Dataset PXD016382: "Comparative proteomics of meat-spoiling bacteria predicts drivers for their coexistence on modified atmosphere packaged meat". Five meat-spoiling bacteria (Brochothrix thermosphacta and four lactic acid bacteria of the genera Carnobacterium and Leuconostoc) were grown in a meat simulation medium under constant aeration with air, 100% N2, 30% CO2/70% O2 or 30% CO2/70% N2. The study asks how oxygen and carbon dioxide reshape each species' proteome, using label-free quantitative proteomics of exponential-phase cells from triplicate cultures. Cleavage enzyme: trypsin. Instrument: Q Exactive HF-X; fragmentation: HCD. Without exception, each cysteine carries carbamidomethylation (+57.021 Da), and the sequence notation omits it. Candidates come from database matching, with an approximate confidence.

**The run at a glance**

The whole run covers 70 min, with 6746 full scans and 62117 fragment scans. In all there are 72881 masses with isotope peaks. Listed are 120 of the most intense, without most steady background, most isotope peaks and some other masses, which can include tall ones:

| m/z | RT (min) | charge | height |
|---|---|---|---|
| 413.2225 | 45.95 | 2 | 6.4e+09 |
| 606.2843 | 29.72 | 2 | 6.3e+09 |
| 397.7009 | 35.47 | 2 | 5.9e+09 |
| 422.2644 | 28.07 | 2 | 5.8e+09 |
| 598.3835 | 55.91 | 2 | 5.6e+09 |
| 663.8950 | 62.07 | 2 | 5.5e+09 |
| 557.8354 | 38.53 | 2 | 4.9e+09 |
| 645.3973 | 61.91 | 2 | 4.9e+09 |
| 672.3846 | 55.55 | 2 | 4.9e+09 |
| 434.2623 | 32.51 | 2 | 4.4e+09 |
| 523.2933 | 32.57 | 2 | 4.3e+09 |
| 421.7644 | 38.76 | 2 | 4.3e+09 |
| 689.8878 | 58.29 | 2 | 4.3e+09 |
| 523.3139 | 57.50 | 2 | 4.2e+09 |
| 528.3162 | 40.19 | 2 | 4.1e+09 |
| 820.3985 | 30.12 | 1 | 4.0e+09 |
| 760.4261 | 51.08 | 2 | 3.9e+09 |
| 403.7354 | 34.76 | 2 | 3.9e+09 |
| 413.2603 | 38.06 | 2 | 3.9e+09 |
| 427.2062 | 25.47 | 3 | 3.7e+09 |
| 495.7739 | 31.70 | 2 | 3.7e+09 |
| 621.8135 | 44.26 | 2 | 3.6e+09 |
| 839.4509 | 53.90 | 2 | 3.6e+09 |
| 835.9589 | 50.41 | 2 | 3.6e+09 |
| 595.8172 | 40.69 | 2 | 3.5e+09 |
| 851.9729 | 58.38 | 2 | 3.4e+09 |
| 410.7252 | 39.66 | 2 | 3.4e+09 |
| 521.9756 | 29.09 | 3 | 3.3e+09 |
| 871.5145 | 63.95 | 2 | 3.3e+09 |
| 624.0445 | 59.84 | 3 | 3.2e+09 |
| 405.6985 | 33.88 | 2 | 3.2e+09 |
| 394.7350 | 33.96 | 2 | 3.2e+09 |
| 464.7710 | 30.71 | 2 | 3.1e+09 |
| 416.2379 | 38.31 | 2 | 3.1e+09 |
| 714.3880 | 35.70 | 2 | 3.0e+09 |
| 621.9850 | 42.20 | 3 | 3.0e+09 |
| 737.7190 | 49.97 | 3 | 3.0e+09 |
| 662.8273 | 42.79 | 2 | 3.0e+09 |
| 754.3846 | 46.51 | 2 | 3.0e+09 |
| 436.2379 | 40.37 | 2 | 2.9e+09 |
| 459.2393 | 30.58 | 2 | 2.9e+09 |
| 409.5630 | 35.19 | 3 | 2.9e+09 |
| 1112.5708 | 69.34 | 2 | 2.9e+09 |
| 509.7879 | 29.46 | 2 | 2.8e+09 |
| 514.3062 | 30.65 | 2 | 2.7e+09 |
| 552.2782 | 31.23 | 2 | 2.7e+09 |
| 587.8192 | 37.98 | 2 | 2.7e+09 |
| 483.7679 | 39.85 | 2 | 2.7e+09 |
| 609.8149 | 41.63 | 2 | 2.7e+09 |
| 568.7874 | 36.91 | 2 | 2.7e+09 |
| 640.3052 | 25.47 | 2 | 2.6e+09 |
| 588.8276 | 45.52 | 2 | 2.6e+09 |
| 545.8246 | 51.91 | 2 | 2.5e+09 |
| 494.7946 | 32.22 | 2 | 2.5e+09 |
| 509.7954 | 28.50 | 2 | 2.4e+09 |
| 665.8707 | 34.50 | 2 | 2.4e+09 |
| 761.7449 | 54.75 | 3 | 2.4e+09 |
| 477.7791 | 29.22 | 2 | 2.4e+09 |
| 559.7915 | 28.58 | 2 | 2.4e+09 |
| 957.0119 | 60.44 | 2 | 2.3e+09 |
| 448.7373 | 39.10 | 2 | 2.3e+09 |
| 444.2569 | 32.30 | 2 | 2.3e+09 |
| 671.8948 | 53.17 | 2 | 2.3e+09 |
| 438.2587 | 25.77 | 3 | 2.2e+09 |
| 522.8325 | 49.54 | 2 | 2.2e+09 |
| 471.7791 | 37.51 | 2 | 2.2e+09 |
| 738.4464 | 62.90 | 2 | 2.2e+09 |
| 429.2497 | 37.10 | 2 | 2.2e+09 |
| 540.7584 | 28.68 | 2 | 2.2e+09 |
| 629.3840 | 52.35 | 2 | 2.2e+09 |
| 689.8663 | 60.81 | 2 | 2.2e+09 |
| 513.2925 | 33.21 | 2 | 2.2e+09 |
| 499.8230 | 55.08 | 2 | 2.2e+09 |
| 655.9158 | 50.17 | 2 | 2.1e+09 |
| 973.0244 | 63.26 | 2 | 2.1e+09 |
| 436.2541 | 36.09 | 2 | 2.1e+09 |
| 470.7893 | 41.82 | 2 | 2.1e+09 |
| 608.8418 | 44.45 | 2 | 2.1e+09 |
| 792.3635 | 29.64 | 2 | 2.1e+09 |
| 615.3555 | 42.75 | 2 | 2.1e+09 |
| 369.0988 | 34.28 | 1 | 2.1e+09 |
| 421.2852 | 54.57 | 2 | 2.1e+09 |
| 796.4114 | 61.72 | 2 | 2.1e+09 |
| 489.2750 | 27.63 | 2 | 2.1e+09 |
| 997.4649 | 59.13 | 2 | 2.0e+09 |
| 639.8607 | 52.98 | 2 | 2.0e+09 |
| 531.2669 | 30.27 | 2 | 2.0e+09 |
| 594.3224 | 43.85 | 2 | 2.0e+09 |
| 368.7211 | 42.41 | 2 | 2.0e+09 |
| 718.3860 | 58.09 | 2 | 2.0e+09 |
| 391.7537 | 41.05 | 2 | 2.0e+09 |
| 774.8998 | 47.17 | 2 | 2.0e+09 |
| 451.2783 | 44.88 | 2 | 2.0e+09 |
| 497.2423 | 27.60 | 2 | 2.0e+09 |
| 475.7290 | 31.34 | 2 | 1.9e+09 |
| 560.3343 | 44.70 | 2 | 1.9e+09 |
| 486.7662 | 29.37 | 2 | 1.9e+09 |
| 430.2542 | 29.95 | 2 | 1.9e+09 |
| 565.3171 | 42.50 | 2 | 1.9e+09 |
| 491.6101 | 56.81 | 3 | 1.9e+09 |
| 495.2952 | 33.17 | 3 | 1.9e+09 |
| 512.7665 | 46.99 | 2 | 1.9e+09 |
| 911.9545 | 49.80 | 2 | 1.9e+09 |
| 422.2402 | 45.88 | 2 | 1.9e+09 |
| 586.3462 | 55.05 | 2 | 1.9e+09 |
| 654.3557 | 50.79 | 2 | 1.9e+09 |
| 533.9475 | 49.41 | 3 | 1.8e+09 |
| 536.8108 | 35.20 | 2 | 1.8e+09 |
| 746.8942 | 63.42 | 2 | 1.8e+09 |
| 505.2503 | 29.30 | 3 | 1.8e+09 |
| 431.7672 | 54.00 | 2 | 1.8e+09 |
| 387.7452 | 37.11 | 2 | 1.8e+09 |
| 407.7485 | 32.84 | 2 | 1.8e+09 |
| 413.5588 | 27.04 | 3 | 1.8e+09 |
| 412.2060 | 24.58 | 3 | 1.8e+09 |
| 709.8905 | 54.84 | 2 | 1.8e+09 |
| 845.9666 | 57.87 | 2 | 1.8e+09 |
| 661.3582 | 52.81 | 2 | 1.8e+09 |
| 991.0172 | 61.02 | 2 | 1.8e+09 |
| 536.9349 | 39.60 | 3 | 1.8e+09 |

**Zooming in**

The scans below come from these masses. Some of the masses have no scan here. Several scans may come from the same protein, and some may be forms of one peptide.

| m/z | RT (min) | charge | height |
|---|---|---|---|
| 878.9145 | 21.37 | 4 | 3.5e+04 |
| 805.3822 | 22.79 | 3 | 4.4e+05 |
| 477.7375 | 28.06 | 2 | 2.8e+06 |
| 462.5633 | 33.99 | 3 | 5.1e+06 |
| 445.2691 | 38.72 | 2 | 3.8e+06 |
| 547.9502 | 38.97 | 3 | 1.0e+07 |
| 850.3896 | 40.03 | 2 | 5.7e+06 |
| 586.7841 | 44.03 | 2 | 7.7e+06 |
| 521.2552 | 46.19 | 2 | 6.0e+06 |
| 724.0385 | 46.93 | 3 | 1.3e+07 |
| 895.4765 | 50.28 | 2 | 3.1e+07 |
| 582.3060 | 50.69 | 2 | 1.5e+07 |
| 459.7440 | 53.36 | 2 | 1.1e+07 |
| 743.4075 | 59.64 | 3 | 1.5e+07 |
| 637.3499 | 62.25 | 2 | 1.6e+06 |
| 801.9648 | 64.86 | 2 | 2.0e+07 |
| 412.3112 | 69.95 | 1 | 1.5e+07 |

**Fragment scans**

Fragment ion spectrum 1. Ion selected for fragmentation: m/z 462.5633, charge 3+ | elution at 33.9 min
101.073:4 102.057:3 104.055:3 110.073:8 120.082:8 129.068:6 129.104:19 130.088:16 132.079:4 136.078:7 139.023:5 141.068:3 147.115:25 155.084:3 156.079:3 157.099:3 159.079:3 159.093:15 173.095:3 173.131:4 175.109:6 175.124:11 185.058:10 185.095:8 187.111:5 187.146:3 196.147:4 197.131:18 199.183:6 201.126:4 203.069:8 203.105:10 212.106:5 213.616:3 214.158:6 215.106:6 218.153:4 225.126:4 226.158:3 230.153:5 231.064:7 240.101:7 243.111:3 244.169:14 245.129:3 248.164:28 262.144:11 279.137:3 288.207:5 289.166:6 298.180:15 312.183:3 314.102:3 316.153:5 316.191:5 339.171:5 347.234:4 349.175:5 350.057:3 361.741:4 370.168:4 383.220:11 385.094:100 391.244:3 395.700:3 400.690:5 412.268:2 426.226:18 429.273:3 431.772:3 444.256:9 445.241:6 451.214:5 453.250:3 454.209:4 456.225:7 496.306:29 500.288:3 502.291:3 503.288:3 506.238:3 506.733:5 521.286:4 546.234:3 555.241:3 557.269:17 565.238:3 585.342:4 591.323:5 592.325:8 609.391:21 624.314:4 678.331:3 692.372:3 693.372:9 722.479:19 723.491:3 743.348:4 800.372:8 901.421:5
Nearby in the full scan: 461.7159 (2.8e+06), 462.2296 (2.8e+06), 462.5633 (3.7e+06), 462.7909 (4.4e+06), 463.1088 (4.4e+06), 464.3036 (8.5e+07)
Proposed sequence: QLNQTGWMHNR with an M+1 precursor [confident]
Protein: Deoxyribodipyrimidine photo-lyase (CKN69_08580, A0A7Z8CZ13)
Peak labels:
* 101.073 = a1
* 104.055 = immonium M
* 110.073 = immonium H
* 159.093 = immonium W
* 213.616 = y3 2+
* 214.158 = a2
* 225.126 = b2-NH3
* 279.137 = y4 2+
* 289.166 = y2
* 339.171 = b3-NH3
* 400.690 = y6 2+
* 426.226 = y3
* 451.214 = y7 2+
* 456.225 = precursor-H2O 3+
* 506.238 = y8-H2O 2+
* 506.733 = y8-NH3 2+
* 557.269 = y4
* 624.314 = b6-H2O
* 743.348 = y5
* 800.372 = y6
* 901.421 = y7

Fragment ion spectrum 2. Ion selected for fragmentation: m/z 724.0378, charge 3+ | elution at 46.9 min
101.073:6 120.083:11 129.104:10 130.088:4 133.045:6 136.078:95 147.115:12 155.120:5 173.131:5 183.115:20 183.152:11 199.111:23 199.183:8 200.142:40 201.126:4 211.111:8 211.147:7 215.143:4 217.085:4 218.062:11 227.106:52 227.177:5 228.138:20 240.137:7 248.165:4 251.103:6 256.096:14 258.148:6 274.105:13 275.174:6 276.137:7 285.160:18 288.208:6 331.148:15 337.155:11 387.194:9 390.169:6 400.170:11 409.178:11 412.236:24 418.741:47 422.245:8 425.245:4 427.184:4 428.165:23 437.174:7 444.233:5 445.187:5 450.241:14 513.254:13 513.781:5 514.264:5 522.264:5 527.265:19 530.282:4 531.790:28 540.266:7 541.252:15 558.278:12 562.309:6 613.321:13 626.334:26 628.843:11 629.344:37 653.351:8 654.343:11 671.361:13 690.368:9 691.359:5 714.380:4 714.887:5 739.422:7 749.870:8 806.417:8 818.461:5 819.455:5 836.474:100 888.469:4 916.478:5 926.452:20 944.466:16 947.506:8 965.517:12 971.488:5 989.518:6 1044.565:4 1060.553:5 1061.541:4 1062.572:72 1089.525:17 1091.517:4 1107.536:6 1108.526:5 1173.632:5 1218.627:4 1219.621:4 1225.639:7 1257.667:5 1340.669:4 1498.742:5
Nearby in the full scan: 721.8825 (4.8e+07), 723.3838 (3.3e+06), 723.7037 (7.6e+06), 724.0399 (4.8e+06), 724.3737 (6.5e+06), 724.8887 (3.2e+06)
Proposed sequence: QVGCIIGTDYPEPIVDHQK with an M+1 precursor [confident]
Protein: Deoxyribodipyrimidine photo-lyase (CKN69_08580, A0A7Z8CZ13)
Peak labels:
* 101.073 = a1
* 129.104 = y1-H2O
* 130.088 = y1-NH3
* 133.045 = immonium C(cam)
* 136.078 = immonium Y
* 147.115 = y1
* 183.152 = PI-CO internal
* 199.111 = PE-CO internal
* 199.183 = II-CO internal
* 200.142 = a2
* 211.111 = b2-NH3
* 211.147 = PI internal
* 217.085 = TD internal
* 218.062 = GC internal
* 227.106 = PE internal
* 227.177 = II internal
* 228.138 = b2
* 256.096 = GTD-H2O internal
* 258.148 = y2-NH3
* 274.105 = GTD internal
* 275.174 = y2
* 285.160 = b3
* 331.148 = GCI internal
* 387.194 = IGTD internal
* 390.169 = YPE internal
* 412.236 = y3
* 418.741 = y7 2+
* 425.245 = PIVD internal
* 427.184 = b4-H2O
* 428.165 = b4-NH3
* 437.174 = GTDY internal
* 444.233 = GCII internal
* 527.265 = y4
* 530.282 = a5
* 531.790 = y9 2+
* 540.266 = b5-H2O
* 541.252 = b5-NH3
* 558.278 = b5
* 562.309 = PIVDH internal
* 613.321 = y10 2+
* 626.334 = y5
* 653.351 = b6-H2O
* 654.343 = b6-NH3
* 671.361 = b6
* 690.368 = PIVDHQ internal
* 739.422 = y6
* 749.870 = y13 2+
* 806.417 = y14 2+
* 818.461 = y7-H2O
* 819.455 = y7-NH3
* 836.474 = y7
* 926.452 = b9-H2O
* 944.466 = b9
* 947.506 = y8-H2O
* 965.517 = y8
* 971.488 = y17 2+
* 1044.565 = y9-H2O
* 1062.572 = y9
* 1089.525 = b10-H2O
* 1107.536 = b10
* 1225.639 = y10
* 1340.669 = y11
* 1498.742 = y13

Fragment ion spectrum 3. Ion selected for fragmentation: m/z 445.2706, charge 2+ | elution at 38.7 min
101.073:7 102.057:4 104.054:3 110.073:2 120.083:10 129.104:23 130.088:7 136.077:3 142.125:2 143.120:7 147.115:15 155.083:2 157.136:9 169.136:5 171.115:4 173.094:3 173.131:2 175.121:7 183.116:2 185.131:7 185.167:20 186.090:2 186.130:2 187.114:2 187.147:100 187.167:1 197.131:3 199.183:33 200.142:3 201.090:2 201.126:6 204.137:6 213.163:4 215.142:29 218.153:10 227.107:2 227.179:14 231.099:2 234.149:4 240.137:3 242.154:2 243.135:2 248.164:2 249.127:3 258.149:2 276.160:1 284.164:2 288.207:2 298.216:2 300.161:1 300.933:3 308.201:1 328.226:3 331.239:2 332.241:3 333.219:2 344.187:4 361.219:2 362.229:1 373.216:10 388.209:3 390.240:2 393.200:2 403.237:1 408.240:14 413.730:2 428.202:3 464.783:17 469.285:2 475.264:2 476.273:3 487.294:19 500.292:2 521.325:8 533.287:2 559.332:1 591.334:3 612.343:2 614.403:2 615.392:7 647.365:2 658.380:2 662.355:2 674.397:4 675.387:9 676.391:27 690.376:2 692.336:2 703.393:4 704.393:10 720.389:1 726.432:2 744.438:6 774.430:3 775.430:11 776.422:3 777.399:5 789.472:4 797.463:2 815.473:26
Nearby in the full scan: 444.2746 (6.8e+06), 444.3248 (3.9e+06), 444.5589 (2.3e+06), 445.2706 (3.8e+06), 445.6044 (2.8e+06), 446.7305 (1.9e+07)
Proposed sequence: no confident match

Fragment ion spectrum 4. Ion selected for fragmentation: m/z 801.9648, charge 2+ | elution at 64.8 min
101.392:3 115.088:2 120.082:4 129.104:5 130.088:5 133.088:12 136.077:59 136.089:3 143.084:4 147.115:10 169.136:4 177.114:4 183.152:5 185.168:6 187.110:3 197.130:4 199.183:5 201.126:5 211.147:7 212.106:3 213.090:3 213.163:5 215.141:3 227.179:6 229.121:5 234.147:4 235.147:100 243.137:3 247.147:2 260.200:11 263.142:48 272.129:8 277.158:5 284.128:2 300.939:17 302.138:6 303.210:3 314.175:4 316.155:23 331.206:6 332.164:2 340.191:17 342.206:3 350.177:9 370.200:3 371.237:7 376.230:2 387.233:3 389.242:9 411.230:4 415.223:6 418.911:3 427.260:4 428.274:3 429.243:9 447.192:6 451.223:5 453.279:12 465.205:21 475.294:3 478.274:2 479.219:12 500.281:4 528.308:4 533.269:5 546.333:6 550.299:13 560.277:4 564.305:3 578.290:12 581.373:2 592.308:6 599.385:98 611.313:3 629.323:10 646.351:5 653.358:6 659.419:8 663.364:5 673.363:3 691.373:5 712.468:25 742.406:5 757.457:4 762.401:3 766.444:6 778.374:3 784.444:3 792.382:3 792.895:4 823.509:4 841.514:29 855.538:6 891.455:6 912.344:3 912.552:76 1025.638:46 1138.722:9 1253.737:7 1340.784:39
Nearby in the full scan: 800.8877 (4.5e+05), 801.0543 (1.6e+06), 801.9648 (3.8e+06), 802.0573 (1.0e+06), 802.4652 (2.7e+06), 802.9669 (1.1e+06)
Proposed sequence: YVSDLLAEIPIELK [confident]
Protein: Deoxyribodipyrimidine photo-lyase (CKN69_08580, A0A7Z8CZ13)
Peak labels:
* 129.104 = y1-H2O
* 130.088 = y1-NH3
* 136.077 = immonium Y
* 147.115 = y1
* 183.152 = IP-CO internal
* 187.110 = VS internal
* 199.183 = LL-CO internal
* 201.126 = DL-CO internal
* 211.147 = IP internal
* 215.141 = EI-CO internal
* 227.179 = LL internal
* 229.121 = DL internal
* 235.147 = a2
* 243.137 = EI internal
* 260.200 = y2
* 263.142 = b2
* 284.128 = VSD-H2O internal
* 302.138 = VSD internal
* 314.175 = LAE internal
* 316.155 = SDL internal
* 332.164 = b3-H2O
* 340.191 = EIP internal
* 342.206 = DLL internal
* 350.177 = b3
* 371.237 = y3-H2O
* 389.242 = y3
* 411.230 = AEIP internal
* 415.223 = VSDL internal
* 427.260 = LLAE internal
* 429.243 = SDLL internal
* 447.192 = b4-H2O
* 453.279 = EIPI internal
* 465.205 = b4
* 560.277 = b5-H2O
* 578.290 = b5
* 581.373 = y5-H2O
* 599.385 = y5
* 673.363 = b6-H2O
* 691.373 = b6
* 712.468 = y6
* 823.509 = y7-H2O
* 841.514 = y7
* 891.455 = b8
* 912.552 = y8
* 1025.638 = y9
* 1138.722 = y10
* 1340.784 = y12

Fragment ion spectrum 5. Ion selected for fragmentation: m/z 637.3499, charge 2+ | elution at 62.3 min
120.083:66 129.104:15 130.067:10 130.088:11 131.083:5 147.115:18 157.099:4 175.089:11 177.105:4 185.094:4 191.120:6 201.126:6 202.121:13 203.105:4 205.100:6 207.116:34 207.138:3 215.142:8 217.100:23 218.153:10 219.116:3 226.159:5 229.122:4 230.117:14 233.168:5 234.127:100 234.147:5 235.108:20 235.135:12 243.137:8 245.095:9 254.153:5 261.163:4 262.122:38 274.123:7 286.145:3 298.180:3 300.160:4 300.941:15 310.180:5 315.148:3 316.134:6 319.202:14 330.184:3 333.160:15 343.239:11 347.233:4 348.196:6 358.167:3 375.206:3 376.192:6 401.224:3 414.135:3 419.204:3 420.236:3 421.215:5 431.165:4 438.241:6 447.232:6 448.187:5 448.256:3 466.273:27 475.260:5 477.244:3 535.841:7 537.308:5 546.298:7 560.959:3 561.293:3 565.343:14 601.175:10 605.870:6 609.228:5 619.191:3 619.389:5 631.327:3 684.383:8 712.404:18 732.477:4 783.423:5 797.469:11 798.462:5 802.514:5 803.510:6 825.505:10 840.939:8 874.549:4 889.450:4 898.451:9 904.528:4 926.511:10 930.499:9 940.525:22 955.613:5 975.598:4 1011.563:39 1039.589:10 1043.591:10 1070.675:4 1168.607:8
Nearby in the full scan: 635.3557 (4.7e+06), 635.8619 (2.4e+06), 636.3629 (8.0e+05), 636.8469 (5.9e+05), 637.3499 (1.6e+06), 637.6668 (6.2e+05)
Proposed sequence: NFADLFVFTAK with an M+1 precursor [probable]
Protein: Class Ib ribonucleoside-diphosphate reductase assembly flavoprotein NrdI (nrdI, A0A2R7ZU20)
Peak labels:
* 120.083 = immonium F
* 129.104 = y1-H2O
* 130.088 = y1-NH3
* 147.115 = y1
* 191.120 = FA-CO internal
* 201.126 = y2-NH3
* 218.153 = y2
* 219.116 = FA internal
* 229.122 = DL internal
* 233.168 = LF-CO internal
* 234.127 = a2
* 245.095 = b2-NH3
* 261.163 = LF internal
* 262.122 = b2
* 300.160 = ADL internal
* 315.148 = b3-H2O
* 316.134 = b3-NH3
* 319.202 = y3
* 333.160 = b3
* 348.196 = y6-NH3 2+
* 376.192 = DLF internal
* 431.165 = b4-NH3
* 447.232 = FADL internal
* 448.187 = b4
* 466.273 = y4
* 475.260 = DLFV internal
* 565.343 = y5
* 825.505 = y7
* 940.525 = y8
* 1011.563 = y9

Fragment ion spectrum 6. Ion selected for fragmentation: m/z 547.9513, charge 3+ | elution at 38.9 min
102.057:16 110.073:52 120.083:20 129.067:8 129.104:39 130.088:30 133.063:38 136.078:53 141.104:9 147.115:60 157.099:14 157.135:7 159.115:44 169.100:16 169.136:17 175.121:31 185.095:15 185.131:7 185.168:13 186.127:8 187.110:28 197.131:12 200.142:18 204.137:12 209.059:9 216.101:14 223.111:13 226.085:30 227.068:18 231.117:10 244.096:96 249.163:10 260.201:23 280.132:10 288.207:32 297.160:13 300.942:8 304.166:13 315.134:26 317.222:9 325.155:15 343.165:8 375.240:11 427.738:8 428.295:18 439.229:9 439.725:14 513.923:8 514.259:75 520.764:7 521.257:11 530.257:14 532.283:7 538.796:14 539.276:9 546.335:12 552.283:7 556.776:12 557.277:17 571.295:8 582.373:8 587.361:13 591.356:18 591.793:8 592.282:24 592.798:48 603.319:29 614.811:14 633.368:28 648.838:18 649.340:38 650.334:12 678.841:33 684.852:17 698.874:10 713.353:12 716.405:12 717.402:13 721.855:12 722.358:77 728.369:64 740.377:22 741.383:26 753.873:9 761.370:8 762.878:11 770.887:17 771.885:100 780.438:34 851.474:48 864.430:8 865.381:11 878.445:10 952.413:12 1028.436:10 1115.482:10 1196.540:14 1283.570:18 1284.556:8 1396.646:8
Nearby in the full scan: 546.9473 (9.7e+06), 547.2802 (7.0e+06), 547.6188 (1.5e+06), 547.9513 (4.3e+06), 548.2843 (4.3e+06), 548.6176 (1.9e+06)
Proposed sequence: VSSYEVDRDYPAIK [confident]
Protein: Deoxyribodipyrimidine photo-lyase (CKN69_08580, A0A7Z8CZ13)
Peak labels:
* 102.057 = immonium E
* 129.104 = y1-H2O
* 130.088 = y1-NH3
* 136.078 = immonium Y
* 147.115 = y1
* 159.115 = a2
* 169.100 = b2-H2O
* 187.110 = b2
* 260.201 = y2
* 428.295 = y4
* 538.796 = y9 2+
* 591.356 = y5
* 603.319 = y10 2+
* 684.852 = y11 2+
* 728.369 = y12 2+
* 762.878 = y13-H2O 2+
* 771.885 = y13 2+
* 1196.540 = b10-H2O

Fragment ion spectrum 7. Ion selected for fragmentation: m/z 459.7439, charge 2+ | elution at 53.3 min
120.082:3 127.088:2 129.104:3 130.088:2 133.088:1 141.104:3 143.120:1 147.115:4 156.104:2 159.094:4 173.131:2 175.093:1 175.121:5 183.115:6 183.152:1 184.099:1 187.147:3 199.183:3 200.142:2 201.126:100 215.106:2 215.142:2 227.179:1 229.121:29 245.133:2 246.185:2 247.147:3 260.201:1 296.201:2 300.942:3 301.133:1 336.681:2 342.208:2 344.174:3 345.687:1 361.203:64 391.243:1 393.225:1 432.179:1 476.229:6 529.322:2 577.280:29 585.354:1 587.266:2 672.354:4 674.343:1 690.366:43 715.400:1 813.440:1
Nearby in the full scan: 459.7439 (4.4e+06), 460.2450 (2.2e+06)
Proposed sequence: DLLTDWR [confident]
Protein: Deoxyribodipyrimidine photo-lyase (CKN69_08580, A0A7Z8CZ13)
Peak labels:
* 159.094 = immonium W
* 175.121 = y1
* 187.147 = LT-CO internal
* 199.183 = LL-CO internal
* 201.126 = a2
* 215.142 = LT internal
* 227.179 = LL internal
* 229.121 = b2
* 336.681 = y5-H2O 2+
* 342.208 = b3
* 344.174 = y2-NH3
* 345.687 = y5 2+
* 361.203 = y2
* 393.225 = y6-H2O 2+
* 476.229 = y3
* 577.280 = y4
* 672.354 = y5-H2O
* 690.366 = y5

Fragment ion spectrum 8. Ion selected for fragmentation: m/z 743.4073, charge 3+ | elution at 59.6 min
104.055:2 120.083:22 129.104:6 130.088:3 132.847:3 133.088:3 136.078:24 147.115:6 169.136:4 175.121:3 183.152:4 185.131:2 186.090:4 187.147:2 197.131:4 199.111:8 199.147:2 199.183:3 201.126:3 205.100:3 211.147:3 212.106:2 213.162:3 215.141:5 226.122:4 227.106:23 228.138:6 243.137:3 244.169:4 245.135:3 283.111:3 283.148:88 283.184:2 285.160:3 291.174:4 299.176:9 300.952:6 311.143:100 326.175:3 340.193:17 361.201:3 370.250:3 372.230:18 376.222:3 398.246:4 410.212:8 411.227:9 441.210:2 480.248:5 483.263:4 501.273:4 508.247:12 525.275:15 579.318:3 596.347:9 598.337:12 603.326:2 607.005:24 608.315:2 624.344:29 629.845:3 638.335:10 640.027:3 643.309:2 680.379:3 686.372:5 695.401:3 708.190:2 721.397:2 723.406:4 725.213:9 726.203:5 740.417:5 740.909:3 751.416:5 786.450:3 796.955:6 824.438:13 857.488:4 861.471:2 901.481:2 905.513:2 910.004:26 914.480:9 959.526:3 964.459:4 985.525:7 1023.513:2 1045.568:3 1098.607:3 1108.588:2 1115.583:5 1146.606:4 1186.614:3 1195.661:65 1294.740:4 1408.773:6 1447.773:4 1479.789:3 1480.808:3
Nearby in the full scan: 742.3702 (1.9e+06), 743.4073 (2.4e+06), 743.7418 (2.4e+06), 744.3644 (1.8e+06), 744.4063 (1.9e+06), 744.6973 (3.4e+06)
Proposed sequence: FYVPELANVPIAYLHEPQK [confident]
Protein: Deoxyribodipyrimidine photo-lyase (CKN69_08580, A0A7Z8CZ13)
Peak labels:
* 120.083 = immonium F
* 129.104 = y1-H2O
* 130.088 = y1-NH3
* 136.078 = immonium Y
* 147.115 = y1
* 169.136 = VP-CO internal
* 183.152 = PI-CO internal
* 185.131 = LA internal
* 186.090 = AN internal
* 197.131 = VP internal
* 199.111 = PE-CO internal
* 211.147 = PI internal
* 215.141 = EL-CO internal
* 226.122 = PQ internal
* 227.106 = PE internal
* 243.137 = EL internal
* 283.148 = a2
* 285.160 = ANV internal
* 299.176 = LAN internal
* 311.143 = b2
* 326.175 = VPE internal
* 340.193 = PEL internal
* 372.230 = y3
* 398.246 = LANV internal
* 410.212 = b3
* 411.227 = PELA internal
* 483.263 = y4-H2O
* 501.273 = y4
* 525.275 = PELAN internal
* 598.337 = y10 2+
* 607.005 = y16 3+
* 624.344 = PELANV internal
* 638.335 = y5
* 640.027 = y17 3+
* 695.401 = PIAYLH internal
* 740.417 = y13 2+
* 751.416 = y6
* 796.955 = y14 2+
* 861.471 = y15 2+
* 901.481 = y16-NH3 2+
* 910.004 = y16 2+
* 914.480 = y7
* 959.526 = y17 2+
* 985.525 = y8
* 1098.607 = y9
* 1195.661 = y10
* 1294.740 = y11
* 1408.773 = y12
* 1479.789 = y13

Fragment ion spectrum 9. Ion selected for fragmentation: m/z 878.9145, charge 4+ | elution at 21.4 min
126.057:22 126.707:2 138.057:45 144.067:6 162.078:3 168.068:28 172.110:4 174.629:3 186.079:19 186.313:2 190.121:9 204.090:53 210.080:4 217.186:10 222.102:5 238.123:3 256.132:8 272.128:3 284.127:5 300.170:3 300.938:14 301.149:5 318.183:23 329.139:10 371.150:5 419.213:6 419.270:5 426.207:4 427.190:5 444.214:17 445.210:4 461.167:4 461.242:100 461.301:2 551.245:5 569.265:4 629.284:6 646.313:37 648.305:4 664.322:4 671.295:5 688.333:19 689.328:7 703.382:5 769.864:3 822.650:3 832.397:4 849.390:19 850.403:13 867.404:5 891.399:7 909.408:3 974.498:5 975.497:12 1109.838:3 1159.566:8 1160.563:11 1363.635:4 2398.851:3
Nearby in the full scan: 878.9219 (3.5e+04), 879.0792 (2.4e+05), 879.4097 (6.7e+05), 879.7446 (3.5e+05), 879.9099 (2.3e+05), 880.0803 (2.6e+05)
Proposed sequence: unidentified

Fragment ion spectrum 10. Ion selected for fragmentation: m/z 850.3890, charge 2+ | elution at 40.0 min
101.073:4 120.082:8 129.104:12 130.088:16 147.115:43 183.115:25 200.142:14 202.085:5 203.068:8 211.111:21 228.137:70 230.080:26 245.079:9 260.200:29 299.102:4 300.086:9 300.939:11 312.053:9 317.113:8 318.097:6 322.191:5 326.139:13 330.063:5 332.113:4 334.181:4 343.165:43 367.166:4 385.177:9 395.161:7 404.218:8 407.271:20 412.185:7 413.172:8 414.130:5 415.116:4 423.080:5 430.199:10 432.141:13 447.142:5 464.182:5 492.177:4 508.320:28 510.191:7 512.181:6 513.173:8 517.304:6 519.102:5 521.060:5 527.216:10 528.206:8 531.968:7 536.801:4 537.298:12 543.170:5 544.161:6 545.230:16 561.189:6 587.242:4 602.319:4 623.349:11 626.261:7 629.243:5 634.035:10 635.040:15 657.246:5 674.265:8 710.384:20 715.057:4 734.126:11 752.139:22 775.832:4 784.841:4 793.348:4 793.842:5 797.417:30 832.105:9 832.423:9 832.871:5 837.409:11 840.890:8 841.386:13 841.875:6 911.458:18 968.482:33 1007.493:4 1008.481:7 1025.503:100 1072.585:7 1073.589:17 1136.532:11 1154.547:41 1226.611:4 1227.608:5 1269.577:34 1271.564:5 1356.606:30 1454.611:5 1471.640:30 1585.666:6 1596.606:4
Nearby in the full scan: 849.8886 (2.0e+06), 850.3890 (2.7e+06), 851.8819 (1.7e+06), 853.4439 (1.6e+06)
Proposed sequence: LNDSDEGGNSSDTFLK with an M+1 precursor [confident]
Protein: Deoxyribodipyrimidine photo-lyase (CKN69_08580, A0A7Z8CZ13)
Peak labels:
* 120.082 = immonium F
* 129.104 = y1-H2O
* 130.088 = y1-NH3
* 147.115 = y1
* 200.142 = a2
* 202.085 = NS internal
* 203.068 = DS internal
* 211.111 = b2-NH3
* 228.137 = b2
* 230.080 = ND internal
* 245.079 = DE internal
* 260.200 = y2
* 299.102 = NDS-H2O internal
* 300.086 = DSD-H2O internal
* 317.113 = NDS internal
* 318.097 = DSD internal
* 326.139 = b3-NH3
* 332.113 = SDE internal
* 343.165 = b3
* 407.271 = y3
* 412.185 = b4-H2O
* 413.172 = b4-NH3
* 430.199 = b4
* 432.141 = NDSD internal
* 447.142 = DSDE internal
* 508.320 = y4
* 527.216 = b5-H2O
* 528.206 = b5-NH3
* 545.230 = b5
* 623.349 = y5
* 657.246 = b6-NH3
* 674.265 = b6
* 710.384 = y6
* 793.348 = y15 2+
* 797.417 = y7
* 840.890 = precursor-H2O 2+
* 841.386 = precursor-H2O 2+ 13C
* 911.458 = y8
* 968.482 = y9
* 1007.493 = y10-H2O
* 1008.481 = y10-NH3
* 1025.503 = y10
* 1136.532 = y11-H2O
* 1154.547 = y11
* 1269.577 = y12
* 1356.606 = y13
* 1454.611 = y14-NH3
* 1471.640 = y14
* 1585.666 = y15

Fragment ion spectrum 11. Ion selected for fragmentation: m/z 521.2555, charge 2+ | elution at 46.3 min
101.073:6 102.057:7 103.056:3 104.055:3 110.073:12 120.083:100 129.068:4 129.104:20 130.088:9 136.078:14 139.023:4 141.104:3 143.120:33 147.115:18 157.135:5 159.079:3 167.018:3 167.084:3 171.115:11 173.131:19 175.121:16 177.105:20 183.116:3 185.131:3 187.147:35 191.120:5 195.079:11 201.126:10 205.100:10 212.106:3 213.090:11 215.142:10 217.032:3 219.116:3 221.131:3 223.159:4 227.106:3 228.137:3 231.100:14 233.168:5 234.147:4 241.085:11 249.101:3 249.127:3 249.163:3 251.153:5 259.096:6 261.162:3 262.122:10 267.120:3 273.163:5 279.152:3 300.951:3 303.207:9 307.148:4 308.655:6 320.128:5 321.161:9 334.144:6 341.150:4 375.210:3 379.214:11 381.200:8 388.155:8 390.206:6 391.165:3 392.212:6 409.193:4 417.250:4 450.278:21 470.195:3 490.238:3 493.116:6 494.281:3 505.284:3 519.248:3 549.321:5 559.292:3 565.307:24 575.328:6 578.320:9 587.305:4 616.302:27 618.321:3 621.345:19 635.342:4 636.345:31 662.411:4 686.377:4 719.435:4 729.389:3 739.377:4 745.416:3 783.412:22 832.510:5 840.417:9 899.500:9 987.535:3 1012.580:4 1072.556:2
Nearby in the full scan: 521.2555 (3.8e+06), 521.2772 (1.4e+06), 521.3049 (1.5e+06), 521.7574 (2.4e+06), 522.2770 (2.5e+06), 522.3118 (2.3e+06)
Proposed sequence: EEFADFGVK [confident]
Protein: Deoxyribodipyrimidine photo-lyase (CKN69_08580, A0A7Z8CZ13)
Peak labels:
* 102.057 = a1
* 120.083 = immonium F
* 129.104 = y1-H2O
* 130.088 = y1-NH3
* 147.115 = y1
* 231.100 = a2
* 241.085 = b2-H2O
* 259.096 = b2
* 303.207 = y3
* 320.128 = DFG internal
* 334.144 = FAD internal
* 388.155 = b3-H2O
* 391.165 = ADFG internal
* 392.212 = y7 2+
* 450.278 = y4
* 565.307 = y5
* 636.345 = y6
* 783.412 = y7

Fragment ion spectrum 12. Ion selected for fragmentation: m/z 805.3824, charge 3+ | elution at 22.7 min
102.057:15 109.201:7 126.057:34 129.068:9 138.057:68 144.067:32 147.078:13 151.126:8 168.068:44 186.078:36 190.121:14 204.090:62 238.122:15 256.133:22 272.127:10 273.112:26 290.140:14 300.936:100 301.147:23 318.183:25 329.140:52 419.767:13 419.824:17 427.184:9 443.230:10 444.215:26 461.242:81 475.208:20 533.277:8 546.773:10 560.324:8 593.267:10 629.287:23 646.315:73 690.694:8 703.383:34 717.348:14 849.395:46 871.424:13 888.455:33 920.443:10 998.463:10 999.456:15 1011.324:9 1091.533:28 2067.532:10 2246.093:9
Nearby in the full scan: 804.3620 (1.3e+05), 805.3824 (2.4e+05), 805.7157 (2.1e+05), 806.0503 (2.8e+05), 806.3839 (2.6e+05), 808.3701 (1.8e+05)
Proposed sequence: none found

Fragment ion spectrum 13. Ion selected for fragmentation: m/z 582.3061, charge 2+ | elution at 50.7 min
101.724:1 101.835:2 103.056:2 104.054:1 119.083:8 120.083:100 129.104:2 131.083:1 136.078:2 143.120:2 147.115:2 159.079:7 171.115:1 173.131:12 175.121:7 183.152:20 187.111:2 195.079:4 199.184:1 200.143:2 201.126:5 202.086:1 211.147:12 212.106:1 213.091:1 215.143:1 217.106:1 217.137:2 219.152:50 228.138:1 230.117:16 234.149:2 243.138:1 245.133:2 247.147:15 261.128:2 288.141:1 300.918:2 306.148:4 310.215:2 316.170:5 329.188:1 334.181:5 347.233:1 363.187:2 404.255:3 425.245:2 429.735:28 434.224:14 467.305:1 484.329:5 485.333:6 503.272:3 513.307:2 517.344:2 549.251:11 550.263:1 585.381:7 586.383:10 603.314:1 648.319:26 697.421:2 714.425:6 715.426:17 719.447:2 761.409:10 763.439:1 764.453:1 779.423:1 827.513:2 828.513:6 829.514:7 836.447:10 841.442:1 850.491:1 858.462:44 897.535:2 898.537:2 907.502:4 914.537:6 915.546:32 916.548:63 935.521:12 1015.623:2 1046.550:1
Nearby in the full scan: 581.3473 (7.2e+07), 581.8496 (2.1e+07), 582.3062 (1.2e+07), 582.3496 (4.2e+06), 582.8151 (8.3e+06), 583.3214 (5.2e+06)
Proposed sequence: TGFPIVDAGMR [confident]
Protein: Deoxyribodipyrimidine photo-lyase (CKN69_08580, A0A7Z8CZ13)
Peak labels:
* 104.054 = immonium M
* 120.083 = immonium F
* 131.083 = a2
* 159.079 = b2
* 175.121 = y1
* 288.141 = b3-H2O
* 306.148 = b3
* 310.215 = PIV internal
* 363.187 = y3
* 425.245 = PIVD internal
* 429.735 = y8 2+
* 434.224 = y4
* 503.272 = y9 2+
* 549.251 = y5
* 648.319 = y6
* 761.409 = y7
* 841.442 = y8-NH3
* 858.462 = y8
Likely co-fragmented peptide: TQVGMMLGLSK, charge 2, m/z 582.82; its peaks: y1 147.115, b2 230.117, y2 234.149, b3 329.188, y3 347.233, y4 404.255, y5 517.344, y7 779.423, y8 836.447, y9 935.521

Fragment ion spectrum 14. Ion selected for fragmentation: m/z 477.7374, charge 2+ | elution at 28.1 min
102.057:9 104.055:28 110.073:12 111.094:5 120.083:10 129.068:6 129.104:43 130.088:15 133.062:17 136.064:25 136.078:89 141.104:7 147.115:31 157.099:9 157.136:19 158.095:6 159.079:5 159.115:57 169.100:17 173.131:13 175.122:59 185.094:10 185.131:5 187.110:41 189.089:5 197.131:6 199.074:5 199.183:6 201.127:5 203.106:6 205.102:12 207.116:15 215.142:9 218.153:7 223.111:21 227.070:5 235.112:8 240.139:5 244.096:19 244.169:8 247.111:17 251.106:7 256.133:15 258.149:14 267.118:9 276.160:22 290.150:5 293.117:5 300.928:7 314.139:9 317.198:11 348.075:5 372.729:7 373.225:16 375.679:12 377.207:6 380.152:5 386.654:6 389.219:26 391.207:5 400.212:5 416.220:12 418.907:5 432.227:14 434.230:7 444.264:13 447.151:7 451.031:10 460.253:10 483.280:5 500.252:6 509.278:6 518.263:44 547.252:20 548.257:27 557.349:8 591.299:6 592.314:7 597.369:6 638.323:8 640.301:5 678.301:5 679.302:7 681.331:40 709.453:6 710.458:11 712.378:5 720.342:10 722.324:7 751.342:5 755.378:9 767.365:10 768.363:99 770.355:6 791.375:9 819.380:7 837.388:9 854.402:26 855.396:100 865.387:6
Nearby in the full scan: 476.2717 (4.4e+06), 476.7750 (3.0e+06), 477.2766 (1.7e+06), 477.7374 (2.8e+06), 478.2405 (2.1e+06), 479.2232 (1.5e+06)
Proposed sequence: VSSYEVDR [confident]
Protein: Deoxyribodipyrimidine photo-lyase (CKN69_08580, A0A7Z8CZ13)
Peak labels:
* 102.057 = immonium E
* 136.078 = immonium Y
* 158.095 = y1-NH3
* 159.115 = a2
* 169.100 = b2-H2O
* 175.122 = y1
* 187.110 = b2
* 223.111 = SY-CO internal
* 251.106 = SY internal
* 256.133 = b3-H2O
* 290.150 = y2
* 293.117 = YE internal
* 375.679 = y6-H2O 2+
* 380.152 = SYE internal
* 389.219 = y3
* 500.252 = y4-H2O
* 518.263 = y4
* 681.331 = y5
* 751.342 = y6-NH3
* 768.363 = y6
* 837.388 = y7-H2O
* 855.396 = y7

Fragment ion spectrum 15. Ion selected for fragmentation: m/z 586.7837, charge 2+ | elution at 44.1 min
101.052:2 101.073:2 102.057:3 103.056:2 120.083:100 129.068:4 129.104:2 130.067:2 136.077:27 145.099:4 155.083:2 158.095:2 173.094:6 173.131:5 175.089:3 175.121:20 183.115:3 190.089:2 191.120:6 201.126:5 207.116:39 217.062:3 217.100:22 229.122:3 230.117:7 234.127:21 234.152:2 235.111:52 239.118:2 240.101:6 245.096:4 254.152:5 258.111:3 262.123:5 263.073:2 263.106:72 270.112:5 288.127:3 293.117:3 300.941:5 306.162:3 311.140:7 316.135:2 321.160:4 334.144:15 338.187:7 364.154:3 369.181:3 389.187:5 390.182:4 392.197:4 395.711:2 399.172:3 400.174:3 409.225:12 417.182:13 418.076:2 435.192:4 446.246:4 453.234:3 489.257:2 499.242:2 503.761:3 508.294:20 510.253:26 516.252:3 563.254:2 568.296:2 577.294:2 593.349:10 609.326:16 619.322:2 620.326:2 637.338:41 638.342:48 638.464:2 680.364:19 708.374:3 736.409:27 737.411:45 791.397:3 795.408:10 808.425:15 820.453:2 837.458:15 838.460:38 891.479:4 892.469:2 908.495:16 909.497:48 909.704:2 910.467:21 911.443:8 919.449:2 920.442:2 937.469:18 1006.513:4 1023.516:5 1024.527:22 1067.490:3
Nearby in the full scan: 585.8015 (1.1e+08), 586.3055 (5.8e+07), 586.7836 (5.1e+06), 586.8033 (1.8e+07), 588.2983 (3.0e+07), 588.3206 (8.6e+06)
Proposed sequence: NFDSDGTFIR with an M+1 precursor [possible]
Protein: Deoxyribodipyrimidine photo-lyase (CKN69_08580, A0A7Z8CZ13), if the peptide is right
Peak labels:
* 120.083 = immonium F
* 158.095 = y1-NH3
* 175.121 = y1
* 234.127 = a2
* 245.096 = b2-NH3
* 262.123 = b2
* 593.349 = y5
* 708.374 = y6
* 795.408 = y7

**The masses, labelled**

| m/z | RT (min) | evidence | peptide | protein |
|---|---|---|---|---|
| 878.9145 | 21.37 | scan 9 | unlabelled | - |
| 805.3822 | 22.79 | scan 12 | unlabelled | - |
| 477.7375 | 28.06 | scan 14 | VSSYEVDR | Deoxyribodipyrimidine photo-lyase (A0A7Z8CZ13) |
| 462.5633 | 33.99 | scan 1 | QLNQTGWMHNR with an M+1 precursor | Deoxyribodipyrimidine photo-lyase (A0A7Z8CZ13) |
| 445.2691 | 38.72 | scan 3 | unlabelled | - |
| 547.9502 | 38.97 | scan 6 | VSSYEVDRDYPAIK | Deoxyribodipyrimidine photo-lyase (A0A7Z8CZ13) |
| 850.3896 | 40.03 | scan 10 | LNDSDEGGNSSDTFLK with an M+1 precursor | Deoxyribodipyrimidine photo-lyase (A0A7Z8CZ13) |
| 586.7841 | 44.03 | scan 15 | NFDSDGTFIR with an M+1 precursor (uncertain) | Deoxyribodipyrimidine photo-lyase (A0A7Z8CZ13), if the peptide is right |
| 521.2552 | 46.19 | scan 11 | EEFADFGVK | Deoxyribodipyrimidine photo-lyase (A0A7Z8CZ13) |
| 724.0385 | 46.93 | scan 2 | QVGCIIGTDYPEPIVDHQK with an M+1 precursor | Deoxyribodipyrimidine photo-lyase (A0A7Z8CZ13) |
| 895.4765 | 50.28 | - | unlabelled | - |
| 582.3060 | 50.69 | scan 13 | TGFPIVDAGMR | Deoxyribodipyrimidine photo-lyase (A0A7Z8CZ13) |
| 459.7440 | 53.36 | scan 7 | DLLTDWR | Deoxyribodipyrimidine photo-lyase (A0A7Z8CZ13) |
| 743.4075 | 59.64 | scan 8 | FYVPELANVPIAYLHEPQK | Deoxyribodipyrimidine photo-lyase (A0A7Z8CZ13) |
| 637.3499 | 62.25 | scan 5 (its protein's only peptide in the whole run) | NFADLFVFTAK with an M+1 precursor | nrdI (rests on one peptide) |
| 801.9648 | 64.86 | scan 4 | YVSDLLAEIPIELK | Deoxyribodipyrimidine photo-lyase (A0A7Z8CZ13) |
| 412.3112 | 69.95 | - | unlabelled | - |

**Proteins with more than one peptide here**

- Scans 1, 2, 4, 6, 7, 8, 10, 11, 13 and 14: 10 peptides of Deoxyribodipyrimidine photo-lyase (CKN69_08580, A0A7Z8CZ13). These scans cover residues 169-177, 191-204, 224-237, 260-275, 322-343, 355-361, 418-436 and 444-462 of its 474 residues. Scan 15 may belong here too.